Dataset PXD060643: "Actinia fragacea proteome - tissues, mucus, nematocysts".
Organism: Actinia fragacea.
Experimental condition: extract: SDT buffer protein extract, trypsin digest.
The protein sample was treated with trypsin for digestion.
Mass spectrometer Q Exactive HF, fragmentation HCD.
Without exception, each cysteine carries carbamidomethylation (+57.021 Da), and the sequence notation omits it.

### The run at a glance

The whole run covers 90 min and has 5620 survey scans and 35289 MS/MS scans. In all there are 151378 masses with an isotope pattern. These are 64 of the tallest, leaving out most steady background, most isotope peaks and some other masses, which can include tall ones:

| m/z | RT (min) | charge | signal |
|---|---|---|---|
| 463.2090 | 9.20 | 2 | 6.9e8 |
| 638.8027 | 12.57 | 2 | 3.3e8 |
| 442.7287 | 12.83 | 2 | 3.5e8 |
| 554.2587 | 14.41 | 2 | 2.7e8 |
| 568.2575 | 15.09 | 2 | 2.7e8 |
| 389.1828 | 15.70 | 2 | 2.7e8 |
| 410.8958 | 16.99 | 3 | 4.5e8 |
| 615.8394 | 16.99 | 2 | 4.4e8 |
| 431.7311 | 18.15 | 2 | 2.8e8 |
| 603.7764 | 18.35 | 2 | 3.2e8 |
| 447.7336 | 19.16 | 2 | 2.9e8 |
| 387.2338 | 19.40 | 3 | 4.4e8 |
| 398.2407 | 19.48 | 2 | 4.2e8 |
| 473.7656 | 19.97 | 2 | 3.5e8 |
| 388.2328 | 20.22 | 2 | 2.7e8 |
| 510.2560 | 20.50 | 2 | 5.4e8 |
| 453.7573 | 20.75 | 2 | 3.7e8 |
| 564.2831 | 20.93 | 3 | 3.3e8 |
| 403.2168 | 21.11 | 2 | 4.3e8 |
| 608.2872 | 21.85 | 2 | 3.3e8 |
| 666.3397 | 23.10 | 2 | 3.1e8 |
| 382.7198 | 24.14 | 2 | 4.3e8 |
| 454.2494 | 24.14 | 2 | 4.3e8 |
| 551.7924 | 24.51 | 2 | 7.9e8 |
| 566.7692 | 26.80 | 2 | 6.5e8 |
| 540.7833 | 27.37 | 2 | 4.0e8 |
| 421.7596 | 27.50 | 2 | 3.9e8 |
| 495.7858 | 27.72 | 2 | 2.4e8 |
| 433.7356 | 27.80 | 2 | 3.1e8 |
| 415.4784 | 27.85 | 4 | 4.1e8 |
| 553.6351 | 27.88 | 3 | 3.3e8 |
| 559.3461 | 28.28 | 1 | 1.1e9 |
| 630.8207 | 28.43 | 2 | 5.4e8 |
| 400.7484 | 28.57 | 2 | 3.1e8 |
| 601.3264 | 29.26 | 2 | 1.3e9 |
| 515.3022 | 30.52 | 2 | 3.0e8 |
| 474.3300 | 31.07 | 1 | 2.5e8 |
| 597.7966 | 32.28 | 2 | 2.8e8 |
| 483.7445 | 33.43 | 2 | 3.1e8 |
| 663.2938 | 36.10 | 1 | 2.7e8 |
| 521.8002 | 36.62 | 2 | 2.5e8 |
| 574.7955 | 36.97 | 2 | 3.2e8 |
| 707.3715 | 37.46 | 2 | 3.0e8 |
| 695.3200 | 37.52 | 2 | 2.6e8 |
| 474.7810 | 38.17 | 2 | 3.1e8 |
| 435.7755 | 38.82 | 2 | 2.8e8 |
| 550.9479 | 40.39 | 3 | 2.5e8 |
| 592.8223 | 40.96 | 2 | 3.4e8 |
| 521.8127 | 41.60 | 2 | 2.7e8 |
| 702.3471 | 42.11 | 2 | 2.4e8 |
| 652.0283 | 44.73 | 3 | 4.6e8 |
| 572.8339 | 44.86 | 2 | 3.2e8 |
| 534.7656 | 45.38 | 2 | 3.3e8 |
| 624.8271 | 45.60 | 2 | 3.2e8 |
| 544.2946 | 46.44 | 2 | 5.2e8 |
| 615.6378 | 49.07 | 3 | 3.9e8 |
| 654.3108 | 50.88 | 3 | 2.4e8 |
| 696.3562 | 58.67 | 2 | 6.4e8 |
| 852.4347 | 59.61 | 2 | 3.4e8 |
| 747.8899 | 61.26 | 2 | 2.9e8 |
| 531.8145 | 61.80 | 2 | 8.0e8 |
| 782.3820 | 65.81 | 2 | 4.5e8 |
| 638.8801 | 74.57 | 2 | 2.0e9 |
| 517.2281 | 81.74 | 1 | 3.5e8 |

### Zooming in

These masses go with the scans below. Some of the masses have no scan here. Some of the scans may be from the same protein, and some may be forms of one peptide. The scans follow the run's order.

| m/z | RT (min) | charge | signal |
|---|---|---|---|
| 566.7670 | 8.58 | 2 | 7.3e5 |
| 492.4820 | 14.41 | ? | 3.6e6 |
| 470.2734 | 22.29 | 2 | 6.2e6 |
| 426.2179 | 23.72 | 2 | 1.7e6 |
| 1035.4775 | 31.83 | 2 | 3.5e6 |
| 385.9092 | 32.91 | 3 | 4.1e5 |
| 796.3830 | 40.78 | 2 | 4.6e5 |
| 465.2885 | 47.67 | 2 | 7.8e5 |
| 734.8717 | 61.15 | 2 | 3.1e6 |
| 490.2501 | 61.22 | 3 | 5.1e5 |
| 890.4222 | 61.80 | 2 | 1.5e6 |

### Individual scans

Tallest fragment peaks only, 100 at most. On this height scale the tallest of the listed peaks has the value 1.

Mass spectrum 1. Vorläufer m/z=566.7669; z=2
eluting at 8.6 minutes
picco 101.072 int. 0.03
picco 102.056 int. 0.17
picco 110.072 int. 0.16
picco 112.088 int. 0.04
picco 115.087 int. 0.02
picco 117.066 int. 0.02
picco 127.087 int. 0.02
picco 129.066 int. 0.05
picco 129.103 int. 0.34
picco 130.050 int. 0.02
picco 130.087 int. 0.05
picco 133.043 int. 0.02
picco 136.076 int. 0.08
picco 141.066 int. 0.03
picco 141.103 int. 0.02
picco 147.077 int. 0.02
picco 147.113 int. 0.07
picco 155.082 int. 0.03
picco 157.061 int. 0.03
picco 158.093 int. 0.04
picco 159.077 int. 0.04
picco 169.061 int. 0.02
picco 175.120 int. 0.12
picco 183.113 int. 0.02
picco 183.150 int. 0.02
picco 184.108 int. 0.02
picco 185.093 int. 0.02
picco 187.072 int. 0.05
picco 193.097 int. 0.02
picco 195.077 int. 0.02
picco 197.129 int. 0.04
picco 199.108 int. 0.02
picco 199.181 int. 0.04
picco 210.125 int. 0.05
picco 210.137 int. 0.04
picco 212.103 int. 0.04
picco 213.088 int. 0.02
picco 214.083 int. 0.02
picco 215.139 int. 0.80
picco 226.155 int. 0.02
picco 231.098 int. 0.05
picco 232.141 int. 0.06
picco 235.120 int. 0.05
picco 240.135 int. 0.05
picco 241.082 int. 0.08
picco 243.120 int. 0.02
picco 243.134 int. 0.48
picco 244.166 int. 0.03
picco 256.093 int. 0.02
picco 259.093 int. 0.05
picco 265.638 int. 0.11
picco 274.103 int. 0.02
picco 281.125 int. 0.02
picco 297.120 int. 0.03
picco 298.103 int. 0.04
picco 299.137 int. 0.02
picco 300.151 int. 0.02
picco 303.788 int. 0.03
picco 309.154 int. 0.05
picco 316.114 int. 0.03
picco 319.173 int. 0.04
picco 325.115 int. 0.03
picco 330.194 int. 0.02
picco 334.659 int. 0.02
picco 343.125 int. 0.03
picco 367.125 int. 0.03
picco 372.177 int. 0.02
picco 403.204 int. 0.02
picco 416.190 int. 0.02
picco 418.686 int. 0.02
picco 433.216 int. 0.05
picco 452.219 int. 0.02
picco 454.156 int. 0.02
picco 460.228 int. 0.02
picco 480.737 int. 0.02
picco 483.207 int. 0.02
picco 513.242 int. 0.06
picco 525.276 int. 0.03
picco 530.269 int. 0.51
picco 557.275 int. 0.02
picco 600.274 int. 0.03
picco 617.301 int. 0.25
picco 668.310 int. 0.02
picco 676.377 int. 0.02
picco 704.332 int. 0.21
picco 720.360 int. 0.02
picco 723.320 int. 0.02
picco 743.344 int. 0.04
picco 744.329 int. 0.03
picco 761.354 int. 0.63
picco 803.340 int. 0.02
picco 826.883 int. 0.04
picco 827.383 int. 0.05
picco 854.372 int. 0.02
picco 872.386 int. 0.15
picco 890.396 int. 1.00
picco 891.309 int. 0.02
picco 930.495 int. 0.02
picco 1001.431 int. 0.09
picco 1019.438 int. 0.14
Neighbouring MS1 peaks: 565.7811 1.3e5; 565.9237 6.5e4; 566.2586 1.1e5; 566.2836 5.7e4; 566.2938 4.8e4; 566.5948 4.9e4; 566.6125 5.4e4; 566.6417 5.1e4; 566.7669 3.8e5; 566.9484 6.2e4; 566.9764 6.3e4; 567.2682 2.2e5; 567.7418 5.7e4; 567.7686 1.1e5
Interpretation: LEEGSSPNSGR (0.99)
Fragment annotation:
  102.056 imm(E)
  112.088 imm(R-NH3)
  158.093 y1-NH3
  159.077 int(EG-CO)
  169.061 int(EG-H2O)
  175.120 y1
  184.108 int(PN-CO)
  185.093 int(SP)
  187.072 int(EG)
  212.103 int(PN)
  215.139 a2
  231.098 int(EE-CO)
  232.141 y2
  241.082 int(EE-H2O)
  243.134 b2
  256.093 int(EGS-H2O)
  259.093 int(EE)
  265.638 y5^2
  274.103 int(EGS)
  281.125 int(SPN-H2O)
  298.103 int(EEG-H2O)
  299.137 int(SPN)
  300.151 y6-H2O^2
  309.154 y6^2
  316.114 int(EEG)
  319.173 y3
  372.177 b3
  416.190 y4-NH3
  433.216 y4
  513.242 y5-NH3
  530.269 y5
  600.274 y6-NH3
  617.301 y6
  704.332 y7
  743.344 y8-H2O
  744.329 y8-NH3
  761.354 y8
  872.386 y9-H2O
  890.396 y9
  1001.431 y10-H2O
  1019.438 y10

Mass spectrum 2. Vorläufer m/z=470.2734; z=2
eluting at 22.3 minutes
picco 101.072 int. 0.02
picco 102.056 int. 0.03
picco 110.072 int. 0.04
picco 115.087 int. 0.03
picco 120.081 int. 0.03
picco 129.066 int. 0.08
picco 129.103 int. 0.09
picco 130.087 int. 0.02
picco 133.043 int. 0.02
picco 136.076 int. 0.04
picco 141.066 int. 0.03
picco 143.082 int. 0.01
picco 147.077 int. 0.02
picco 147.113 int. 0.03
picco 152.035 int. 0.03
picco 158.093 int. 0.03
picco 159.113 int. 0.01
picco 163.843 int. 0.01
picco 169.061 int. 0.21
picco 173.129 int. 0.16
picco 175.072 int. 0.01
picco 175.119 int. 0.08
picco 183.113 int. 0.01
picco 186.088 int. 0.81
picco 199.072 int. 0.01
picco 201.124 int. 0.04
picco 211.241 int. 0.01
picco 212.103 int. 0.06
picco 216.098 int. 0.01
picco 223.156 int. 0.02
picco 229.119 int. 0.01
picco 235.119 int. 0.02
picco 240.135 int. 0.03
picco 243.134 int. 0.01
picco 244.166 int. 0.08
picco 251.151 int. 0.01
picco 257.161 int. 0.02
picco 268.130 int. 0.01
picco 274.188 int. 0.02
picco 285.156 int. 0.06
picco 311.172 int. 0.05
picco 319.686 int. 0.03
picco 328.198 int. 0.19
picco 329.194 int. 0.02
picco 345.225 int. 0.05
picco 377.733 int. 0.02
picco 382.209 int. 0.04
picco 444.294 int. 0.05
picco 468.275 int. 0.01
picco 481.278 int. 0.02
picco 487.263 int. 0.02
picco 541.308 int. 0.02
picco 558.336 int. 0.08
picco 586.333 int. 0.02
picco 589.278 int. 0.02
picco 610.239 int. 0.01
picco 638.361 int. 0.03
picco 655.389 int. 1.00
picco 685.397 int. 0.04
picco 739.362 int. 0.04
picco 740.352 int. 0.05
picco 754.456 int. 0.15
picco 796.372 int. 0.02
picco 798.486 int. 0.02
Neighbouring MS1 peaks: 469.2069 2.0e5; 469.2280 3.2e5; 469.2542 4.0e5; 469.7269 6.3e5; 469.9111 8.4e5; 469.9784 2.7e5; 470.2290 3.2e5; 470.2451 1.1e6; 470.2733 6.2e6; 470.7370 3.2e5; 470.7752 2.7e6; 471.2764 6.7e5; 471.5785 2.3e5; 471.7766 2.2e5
Interpretation: GQVPNVAVR (0.99)
Fragment annotation:
  101.072 imm(Q)
  158.093 a2
  169.061 b2-NH3
  175.119 y1
  186.088 b2
  212.103 int(PN)
  257.161 a3
  268.130 b3-NH3
  274.188 y2
  285.156 b3
  311.172 int(VPN)
  319.686 y6-NH3^2
  328.198 y6^2
  345.225 y3
  377.733 y7^2
  382.209 b4
  444.294 y4
  481.278 int(PNVAV)
  541.308 y5-NH3
  558.336 y5
  638.361 y6-NH3
  655.389 y6
  754.456 y7

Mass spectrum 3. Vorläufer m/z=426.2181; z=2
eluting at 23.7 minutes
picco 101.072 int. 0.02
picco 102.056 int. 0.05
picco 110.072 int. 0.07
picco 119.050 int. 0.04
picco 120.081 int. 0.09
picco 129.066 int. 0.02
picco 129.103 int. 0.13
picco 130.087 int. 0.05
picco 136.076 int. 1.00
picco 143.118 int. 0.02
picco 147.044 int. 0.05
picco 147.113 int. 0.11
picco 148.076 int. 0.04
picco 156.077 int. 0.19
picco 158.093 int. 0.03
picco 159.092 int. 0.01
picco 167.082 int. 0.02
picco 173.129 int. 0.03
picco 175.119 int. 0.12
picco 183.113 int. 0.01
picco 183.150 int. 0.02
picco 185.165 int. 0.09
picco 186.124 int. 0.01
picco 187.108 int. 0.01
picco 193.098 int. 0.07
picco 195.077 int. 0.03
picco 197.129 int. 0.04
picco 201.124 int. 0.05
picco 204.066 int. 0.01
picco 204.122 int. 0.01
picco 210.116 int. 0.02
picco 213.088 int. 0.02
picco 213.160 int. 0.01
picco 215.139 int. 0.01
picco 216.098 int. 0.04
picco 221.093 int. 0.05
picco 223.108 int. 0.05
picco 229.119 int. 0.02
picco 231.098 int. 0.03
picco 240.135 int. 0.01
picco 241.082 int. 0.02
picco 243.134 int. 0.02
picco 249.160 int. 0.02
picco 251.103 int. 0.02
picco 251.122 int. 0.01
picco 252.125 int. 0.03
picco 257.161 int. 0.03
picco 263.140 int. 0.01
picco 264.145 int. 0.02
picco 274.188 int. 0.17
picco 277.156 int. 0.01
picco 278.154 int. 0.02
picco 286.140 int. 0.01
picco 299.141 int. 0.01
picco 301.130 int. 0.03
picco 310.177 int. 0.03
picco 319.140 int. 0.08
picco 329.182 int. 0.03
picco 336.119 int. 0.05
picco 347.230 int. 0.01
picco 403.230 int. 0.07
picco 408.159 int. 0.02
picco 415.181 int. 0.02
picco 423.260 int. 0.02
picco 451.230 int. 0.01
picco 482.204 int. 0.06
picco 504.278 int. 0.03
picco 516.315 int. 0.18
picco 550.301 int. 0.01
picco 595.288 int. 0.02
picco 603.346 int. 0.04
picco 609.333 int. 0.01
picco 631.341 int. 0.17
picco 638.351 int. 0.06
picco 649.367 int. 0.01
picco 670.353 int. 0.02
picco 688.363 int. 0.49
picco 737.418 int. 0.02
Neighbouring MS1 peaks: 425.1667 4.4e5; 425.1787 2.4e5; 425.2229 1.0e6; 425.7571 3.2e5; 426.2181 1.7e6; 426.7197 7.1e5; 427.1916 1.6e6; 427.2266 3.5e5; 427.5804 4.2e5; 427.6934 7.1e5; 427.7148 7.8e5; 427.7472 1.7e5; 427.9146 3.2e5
Interpretation: YGDLEVR (0.99)
Fragment annotation:
  102.056 imm(E)
  136.076 imm(Y)
  158.093 y1-NH3
  175.119 y1
  193.098 a2
  201.124 int(DL-CO)
  215.139 int(LE-CO)
  221.093 b2
  229.119 int(DL)
  243.134 int(LE)
  257.161 y2-NH3
  274.188 y2
  286.140 int(GDL)
  336.119 b3
  403.230 y3
  415.181 int(GDLE)
  516.315 y4
  631.341 y5
  670.353 y6-H2O
  688.363 y6

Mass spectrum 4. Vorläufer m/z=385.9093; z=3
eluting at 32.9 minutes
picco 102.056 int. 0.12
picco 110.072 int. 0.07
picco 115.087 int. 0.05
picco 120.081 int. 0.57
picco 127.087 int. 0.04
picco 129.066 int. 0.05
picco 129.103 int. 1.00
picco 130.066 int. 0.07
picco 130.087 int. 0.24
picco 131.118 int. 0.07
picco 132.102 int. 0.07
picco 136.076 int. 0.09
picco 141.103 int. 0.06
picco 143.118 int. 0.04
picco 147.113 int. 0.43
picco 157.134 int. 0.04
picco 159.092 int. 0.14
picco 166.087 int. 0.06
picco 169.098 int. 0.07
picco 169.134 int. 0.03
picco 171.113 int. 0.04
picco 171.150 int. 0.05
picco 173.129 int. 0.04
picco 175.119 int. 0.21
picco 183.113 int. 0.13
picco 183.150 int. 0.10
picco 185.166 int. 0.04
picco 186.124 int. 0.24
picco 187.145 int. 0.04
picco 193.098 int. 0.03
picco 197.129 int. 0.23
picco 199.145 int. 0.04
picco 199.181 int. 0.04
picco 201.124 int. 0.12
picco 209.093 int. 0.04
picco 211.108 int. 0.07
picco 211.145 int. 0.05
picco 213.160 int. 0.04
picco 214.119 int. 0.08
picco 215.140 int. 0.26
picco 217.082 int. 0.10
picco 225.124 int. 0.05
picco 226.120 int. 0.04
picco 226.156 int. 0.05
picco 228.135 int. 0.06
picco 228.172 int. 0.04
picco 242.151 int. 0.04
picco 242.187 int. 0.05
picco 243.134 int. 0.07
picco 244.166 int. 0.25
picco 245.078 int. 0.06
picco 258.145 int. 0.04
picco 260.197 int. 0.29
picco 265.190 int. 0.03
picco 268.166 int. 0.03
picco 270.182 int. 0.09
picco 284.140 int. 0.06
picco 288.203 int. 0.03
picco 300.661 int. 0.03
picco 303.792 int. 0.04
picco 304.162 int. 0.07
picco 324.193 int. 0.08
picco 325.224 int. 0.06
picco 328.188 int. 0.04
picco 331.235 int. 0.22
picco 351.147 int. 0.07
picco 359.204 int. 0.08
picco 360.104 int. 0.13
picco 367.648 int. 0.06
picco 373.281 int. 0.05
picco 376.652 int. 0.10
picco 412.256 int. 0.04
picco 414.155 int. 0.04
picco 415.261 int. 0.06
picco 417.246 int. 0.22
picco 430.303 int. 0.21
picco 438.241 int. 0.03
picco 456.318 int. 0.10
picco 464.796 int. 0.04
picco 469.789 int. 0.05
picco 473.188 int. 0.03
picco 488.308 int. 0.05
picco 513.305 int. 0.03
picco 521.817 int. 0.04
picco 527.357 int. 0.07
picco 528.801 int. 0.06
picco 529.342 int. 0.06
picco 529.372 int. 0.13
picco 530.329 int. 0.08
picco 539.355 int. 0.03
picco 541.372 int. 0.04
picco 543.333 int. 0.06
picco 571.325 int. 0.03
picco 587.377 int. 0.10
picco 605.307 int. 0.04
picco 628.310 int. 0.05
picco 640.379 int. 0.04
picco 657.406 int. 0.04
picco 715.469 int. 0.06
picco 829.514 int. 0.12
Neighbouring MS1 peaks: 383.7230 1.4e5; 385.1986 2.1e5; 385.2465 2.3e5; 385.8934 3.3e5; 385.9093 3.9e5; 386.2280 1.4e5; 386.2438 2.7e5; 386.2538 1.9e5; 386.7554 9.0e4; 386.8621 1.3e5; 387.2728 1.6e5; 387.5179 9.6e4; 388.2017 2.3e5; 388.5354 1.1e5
Interpretation: INVNKVDLLK (0.99)
Fragment annotation:
  129.103 y1-H2O
  130.087 y1-NH3
  147.113 y1
  187.145 y3^2
  211.108 b2-NH3
  228.135 b2
  242.187 y2-H2O
  260.197 y2
  373.281 y3
  415.261 y7^2
  464.796 y8^2
  488.308 y4
  513.305 y9-NH3^2
  521.817 y9^2
  587.377 y5
  715.469 y6
  829.514 y7

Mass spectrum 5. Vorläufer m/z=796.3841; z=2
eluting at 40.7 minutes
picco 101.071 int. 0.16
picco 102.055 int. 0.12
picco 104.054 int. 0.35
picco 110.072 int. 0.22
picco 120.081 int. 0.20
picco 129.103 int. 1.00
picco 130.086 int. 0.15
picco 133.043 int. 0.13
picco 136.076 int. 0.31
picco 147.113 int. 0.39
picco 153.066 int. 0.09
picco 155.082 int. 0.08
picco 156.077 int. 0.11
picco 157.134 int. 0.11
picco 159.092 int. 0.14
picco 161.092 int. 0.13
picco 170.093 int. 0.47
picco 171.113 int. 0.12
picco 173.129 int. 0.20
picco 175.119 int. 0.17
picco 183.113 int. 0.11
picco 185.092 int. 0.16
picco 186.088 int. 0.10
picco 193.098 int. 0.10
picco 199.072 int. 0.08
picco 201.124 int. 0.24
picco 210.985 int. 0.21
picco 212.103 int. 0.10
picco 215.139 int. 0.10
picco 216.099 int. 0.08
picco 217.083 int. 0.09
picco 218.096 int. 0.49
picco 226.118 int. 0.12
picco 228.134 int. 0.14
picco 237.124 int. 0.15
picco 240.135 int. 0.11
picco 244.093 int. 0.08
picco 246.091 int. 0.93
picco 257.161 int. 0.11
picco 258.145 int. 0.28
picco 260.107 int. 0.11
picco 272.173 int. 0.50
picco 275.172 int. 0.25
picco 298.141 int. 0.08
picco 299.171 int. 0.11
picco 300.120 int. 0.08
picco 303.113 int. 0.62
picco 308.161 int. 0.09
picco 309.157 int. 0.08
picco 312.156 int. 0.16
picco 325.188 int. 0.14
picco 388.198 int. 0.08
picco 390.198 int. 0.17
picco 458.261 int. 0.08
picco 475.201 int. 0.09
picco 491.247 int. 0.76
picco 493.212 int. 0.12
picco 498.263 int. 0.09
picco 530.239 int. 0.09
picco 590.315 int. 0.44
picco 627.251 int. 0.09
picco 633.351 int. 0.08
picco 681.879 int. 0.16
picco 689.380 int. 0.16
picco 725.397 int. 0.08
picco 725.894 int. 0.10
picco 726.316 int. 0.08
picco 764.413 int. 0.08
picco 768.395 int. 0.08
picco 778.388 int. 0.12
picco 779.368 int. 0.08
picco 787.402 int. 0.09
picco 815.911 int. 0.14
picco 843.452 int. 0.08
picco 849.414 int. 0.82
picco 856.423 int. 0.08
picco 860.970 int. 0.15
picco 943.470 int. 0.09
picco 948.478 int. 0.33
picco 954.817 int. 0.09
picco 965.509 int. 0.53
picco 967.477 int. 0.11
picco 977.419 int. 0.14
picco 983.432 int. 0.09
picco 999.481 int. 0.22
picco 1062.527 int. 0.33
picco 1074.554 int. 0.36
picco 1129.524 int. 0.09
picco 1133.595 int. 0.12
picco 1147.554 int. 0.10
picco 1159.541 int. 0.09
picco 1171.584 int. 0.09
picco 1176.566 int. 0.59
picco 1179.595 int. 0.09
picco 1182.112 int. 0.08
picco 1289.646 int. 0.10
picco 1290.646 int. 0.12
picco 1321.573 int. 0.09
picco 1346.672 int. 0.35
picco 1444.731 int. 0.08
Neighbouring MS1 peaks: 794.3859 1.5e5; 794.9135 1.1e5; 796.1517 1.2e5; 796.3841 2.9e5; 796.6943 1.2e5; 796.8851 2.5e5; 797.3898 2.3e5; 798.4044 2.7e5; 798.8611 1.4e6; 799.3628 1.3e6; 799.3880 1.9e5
Interpretation: NMGLNNVCVVTDQK (0.99)
Fragment annotation:
  101.071 imm(Q)
  104.054 imm(M)
  129.103 y1-H2O
  130.086 y1-NH3
  133.043 imm(C(cam))
  147.113 y1
  171.113 int(GL)
  173.129 int(VT-CO)
  183.113 int(VT-H2O)
  199.072 int(TD-H2O)
  201.124 int(VT)
  216.099 int(DQ-CO)
  217.083 int(TD)
  218.096 a2
  228.134 int(LN)
  244.093 int(DQ)
  246.091 b2
  257.161 y2-H2O
  258.145 y2-NH3
  260.107 int(VC)
  275.172 y2
  303.113 b3
  390.198 y3
  491.247 y4
  530.239 b5
  590.315 y5
  627.251 b6-NH3
  689.380 y6
  726.316 b7-NH3
  849.414 y7
  948.478 y8
  1062.527 y9
  1159.541 y10-NH3
  1176.566 y10
  1289.646 y11
  1290.646 y11 13C
  1346.672 y12

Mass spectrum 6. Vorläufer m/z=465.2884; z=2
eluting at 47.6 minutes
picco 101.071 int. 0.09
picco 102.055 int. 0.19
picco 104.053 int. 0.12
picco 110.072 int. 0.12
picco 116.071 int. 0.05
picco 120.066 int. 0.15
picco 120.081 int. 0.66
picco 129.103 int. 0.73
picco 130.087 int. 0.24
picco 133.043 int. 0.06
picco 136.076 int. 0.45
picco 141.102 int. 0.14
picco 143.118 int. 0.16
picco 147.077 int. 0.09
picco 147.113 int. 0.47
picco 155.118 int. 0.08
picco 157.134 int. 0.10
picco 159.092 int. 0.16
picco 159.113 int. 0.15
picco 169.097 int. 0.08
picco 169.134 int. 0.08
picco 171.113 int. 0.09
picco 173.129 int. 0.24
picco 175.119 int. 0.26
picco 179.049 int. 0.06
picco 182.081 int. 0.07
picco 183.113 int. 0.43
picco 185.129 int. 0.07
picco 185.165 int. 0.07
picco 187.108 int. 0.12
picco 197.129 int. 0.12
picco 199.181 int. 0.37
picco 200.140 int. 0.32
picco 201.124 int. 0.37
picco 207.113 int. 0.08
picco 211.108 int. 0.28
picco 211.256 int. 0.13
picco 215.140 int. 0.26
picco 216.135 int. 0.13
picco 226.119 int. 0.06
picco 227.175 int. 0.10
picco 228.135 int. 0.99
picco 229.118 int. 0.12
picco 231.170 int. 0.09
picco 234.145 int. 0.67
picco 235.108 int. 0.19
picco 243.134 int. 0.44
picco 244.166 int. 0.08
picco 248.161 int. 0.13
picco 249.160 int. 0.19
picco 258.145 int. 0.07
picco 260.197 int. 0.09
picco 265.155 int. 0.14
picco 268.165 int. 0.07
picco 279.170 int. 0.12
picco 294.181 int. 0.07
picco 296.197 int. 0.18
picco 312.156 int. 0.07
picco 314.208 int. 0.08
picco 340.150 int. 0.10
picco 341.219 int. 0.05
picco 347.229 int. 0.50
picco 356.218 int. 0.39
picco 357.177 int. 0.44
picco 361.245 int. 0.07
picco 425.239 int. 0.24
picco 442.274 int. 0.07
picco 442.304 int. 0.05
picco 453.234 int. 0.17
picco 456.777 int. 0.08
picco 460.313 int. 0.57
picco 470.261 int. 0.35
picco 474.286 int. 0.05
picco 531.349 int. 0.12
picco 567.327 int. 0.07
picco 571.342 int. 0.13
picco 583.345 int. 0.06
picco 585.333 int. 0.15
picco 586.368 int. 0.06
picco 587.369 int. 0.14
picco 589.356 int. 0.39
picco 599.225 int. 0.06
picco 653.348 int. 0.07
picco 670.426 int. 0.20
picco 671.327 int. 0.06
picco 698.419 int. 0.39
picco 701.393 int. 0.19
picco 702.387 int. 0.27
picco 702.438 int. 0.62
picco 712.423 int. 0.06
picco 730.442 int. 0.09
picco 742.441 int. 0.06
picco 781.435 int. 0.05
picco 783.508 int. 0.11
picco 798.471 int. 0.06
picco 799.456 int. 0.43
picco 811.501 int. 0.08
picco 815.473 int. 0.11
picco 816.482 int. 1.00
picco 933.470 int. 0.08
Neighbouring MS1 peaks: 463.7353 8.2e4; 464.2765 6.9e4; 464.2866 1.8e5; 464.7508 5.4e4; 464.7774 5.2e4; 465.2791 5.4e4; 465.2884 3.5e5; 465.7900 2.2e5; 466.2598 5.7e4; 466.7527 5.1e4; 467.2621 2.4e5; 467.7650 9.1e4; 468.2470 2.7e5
Interpretation: NLLEIISK (0.95); or LNLEIISK (0.05)
Fragment annotation for the first candidate:
  102.055 imm(E)
  129.103 y1-H2O
  130.087 y1-NH3
  147.113 y1
  200.140 a2
  211.108 b2-NH3
  216.135 y2-H2O
  228.135 b2
  234.145 y2
  296.197 int(IIS-H2O)
  314.208 int(IIS)
  341.219 b3
  347.229 y3
  356.218 int(LLE)
  442.304 y4-H2O
  453.234 b4-NH3
  456.777 prec-NH3^2
  460.313 y4
  470.261 b4
  571.342 y5-H2O
  583.345 b5
  589.356 y5
  702.438 y6

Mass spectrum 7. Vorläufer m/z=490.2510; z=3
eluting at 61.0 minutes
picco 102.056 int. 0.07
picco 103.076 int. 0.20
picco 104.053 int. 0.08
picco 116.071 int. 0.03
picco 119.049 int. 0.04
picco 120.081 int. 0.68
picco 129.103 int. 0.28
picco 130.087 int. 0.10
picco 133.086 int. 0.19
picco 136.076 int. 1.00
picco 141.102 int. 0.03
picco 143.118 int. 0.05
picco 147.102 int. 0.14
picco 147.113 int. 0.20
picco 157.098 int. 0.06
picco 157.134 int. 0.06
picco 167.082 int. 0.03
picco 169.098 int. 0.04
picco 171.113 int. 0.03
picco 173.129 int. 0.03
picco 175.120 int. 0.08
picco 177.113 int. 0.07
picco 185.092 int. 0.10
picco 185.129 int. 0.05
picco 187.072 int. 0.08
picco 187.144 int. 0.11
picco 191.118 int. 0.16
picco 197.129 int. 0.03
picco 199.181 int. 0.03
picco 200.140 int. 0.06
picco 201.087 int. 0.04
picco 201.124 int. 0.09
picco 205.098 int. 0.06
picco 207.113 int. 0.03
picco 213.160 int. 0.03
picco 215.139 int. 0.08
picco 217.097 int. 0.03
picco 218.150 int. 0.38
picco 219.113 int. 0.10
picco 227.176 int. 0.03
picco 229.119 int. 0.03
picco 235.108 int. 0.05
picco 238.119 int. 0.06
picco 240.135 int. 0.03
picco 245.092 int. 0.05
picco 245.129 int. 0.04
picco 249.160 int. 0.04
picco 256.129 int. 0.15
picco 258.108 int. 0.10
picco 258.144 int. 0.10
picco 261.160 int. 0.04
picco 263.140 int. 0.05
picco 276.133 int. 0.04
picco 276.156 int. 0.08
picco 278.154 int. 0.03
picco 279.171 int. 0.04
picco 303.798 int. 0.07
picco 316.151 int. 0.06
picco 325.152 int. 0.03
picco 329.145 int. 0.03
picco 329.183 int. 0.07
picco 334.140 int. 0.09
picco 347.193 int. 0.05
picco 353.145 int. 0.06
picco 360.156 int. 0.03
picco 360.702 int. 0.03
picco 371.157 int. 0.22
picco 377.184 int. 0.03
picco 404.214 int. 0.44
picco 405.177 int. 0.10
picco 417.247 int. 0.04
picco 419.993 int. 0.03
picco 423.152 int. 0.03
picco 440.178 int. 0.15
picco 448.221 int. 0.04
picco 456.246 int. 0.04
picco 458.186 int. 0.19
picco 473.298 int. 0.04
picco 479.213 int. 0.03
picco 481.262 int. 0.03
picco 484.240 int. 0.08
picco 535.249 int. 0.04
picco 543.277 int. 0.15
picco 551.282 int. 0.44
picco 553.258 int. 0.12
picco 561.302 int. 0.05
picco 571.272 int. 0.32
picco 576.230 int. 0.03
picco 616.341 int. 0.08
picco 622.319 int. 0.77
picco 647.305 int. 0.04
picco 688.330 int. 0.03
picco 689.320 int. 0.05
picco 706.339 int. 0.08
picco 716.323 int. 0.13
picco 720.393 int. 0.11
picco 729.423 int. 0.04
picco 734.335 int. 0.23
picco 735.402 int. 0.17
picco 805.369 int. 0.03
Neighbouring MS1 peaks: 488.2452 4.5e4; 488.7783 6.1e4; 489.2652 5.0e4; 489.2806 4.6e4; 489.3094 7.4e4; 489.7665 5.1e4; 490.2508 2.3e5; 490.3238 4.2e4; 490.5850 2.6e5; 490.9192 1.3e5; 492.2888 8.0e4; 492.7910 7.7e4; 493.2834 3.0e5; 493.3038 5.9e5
Interpretation: SPASDLYIAFGEAK (0.99)
Fragment annotation:
  102.056 imm(E)
  120.081 imm(F)
  129.103 y1-H2O
  130.087 y1-NH3
  136.076 imm(Y)
  141.102 int(PA-CO)
  147.113 y1
  157.098 a2
  157.134 int(IA-CO)
  167.082 b2-H2O
  169.098 int(PA)
  185.092 b2
  185.129 int(IA)
  187.072 int(GE)
  191.118 int(AF-CO)
  200.140 y2-H2O
  201.087 int(EA)
  201.124 y2-NH3
  205.098 int(FG)
  218.150 y2
  219.113 int(AF)
  229.119 int(DL)
  238.119 b3-H2O
  256.129 b3
  258.108 int(GEA)
  276.133 int(AFG)
  316.151 int(SDL)
  325.152 b4-H2O
  329.183 y3-H2O
  334.140 int(FGE)
  347.193 y3
  371.157 int(PASD)
  404.214 y4
  405.177 int(AFGE)
  440.178 b5-H2O
  458.186 b5
  479.213 int(SDLY)
  484.240 prec-H2O^3
  543.277 a6
  551.282 y5
  553.258 b6-H2O
  571.272 b6
  622.319 y6
  647.305 int(PASDLY)
  706.339 a7
  716.323 b7-H2O
  734.335 b7
  735.402 y7

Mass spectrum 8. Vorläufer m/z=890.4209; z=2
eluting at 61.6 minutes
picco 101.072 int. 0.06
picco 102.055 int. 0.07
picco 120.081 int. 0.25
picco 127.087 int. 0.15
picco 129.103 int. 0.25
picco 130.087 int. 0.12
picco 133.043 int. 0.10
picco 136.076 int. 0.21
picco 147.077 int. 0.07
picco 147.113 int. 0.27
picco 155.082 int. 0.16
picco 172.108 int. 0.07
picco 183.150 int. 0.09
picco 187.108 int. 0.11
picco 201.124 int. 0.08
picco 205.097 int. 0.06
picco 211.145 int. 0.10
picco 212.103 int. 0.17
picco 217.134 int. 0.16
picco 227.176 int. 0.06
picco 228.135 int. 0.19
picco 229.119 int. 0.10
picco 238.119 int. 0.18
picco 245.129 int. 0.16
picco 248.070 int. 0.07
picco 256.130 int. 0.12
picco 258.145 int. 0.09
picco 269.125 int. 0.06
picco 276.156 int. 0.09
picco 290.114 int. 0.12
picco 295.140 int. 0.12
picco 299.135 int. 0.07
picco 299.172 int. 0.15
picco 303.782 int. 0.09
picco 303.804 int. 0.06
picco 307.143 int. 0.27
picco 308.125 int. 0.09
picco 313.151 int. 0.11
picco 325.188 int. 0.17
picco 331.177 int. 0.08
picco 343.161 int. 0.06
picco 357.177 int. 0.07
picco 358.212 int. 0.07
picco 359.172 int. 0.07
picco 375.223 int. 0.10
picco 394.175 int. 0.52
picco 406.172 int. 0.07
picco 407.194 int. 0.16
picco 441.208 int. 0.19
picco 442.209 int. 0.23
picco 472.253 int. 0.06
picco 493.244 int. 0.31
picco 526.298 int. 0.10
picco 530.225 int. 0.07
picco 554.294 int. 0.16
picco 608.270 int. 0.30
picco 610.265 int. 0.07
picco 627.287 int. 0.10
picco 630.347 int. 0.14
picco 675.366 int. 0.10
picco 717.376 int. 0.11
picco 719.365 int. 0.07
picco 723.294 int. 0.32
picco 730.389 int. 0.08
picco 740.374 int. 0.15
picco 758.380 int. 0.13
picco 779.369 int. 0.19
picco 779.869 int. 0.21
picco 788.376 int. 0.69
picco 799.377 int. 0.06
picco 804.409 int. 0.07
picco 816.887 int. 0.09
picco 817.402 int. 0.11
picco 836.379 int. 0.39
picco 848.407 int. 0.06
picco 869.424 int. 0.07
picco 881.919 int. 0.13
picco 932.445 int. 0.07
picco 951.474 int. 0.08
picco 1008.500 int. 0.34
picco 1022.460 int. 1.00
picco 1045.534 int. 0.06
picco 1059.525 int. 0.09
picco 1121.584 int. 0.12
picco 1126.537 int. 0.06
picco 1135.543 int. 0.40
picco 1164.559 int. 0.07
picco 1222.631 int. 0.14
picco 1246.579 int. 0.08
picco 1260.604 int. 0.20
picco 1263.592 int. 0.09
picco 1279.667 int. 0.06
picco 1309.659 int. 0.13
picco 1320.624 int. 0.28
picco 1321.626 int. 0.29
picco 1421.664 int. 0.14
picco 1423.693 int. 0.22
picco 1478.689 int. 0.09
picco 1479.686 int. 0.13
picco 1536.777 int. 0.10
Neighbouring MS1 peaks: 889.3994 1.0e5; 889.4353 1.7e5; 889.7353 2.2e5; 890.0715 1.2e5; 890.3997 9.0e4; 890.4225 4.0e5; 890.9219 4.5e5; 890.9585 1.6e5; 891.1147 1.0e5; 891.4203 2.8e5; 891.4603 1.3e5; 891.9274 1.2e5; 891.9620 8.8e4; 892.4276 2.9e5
Interpretation: FGPGTGQIWLDDVSCK (0.99)
Fragment annotation:
  101.072 imm(Q)
  120.081 imm(F)
  127.087 int(GP-CO)
  129.103 y1-H2O
  130.087 y1-NH3
  133.043 imm(C(cam))
  147.113 y1
  155.082 int(GP)
  187.108 int(VS)
  201.124 int(LD-CO)
  205.097 b2
  212.103 int(GPG)
  229.119 int(LD)
  238.119 int(PGT-H2O)
  248.070 int(SC)
  256.130 int(PGT)
  290.114 y2-NH3
  299.172 int(GQI)
  307.143 y2
  313.151 int(GPGT)
  331.177 a4
  359.172 b4
  394.175 y3
  441.208 int(PGTGQ)
  442.209 b5-H2O
  493.244 y4
  530.225 int(WLDD)
  554.294 int(PGTGQI)
  608.270 y5
  627.287 b7-H2O
  723.294 y6
  730.389 a8
  740.374 b8-H2O
  758.380 b8
  779.369 y14-H2O^2
  779.869 y14-NH3^2
  788.376 y14^2
  816.887 y15^2
  836.379 y7
  1022.460 y8
  1135.543 y9
  1246.579 y10-NH3
  1263.592 y10
  1320.624 y11
  1321.626 y11 13C
  1421.664 y12
  1478.689 y13
  1479.686 y13 13C

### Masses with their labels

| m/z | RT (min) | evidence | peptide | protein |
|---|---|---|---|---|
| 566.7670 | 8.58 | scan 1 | LEEGSSPNSGR | a variant or close relative of Deleted in malignant brain tumors 1 protein-like isoform X1 (A0A6P8IAJ2) |
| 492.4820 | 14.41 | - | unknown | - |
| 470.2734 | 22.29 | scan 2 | GQVPNVAVR | Deleted in malignant brain tumors 1 protein-like isoform X1 (A0A6P8IAJ2) |
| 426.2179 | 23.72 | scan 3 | YGDLEVR | Uncharacterized protein LOC116299931 (A0A6P8IB86) |
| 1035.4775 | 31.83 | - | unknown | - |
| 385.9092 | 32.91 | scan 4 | INVNKVDLLK | Uncharacterized protein LOC116299931 (A0A6P8IB86) |
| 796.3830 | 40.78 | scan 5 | NMGLNNVCVVTDQK | hydroxyacid-oxoacid transhydrogenase (A0A6P8HB39) |
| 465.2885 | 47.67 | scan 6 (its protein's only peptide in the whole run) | NLLEIISK | Exportin-6-like (A0A6P8IXL8) (rests on one peptide) |
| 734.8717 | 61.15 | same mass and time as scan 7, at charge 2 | SPASDLYIAFGEAK | Nascent polypeptide-associated complex subunit alpha-like (A0A6P8ICY4) |
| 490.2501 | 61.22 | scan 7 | SPASDLYIAFGEAK | Nascent polypeptide-associated complex subunit alpha-like (A0A6P8ICY4) |
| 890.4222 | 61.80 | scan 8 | FGPGTGQIWLDDVSCK | Deleted in malignant brain tumors 1 protein-like isoform X1 (A0A6P8IAJ2) |

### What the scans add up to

- Scans 1, 2 and 8: 3 peptides of Deleted in malignant brain tumors 1 protein-like isoform X1 (LOC116300431, A0A6P8IAJ2, Actinia tenebrosa) or of its close relatives.
- Scans 3 and 4: 2 peptides of Uncharacterized protein LOC116299931 (LOC116299931, A0A6P8IB86, Actinia tenebrosa). These scans cover residues 93-99 and 226-235 of its 532 residues.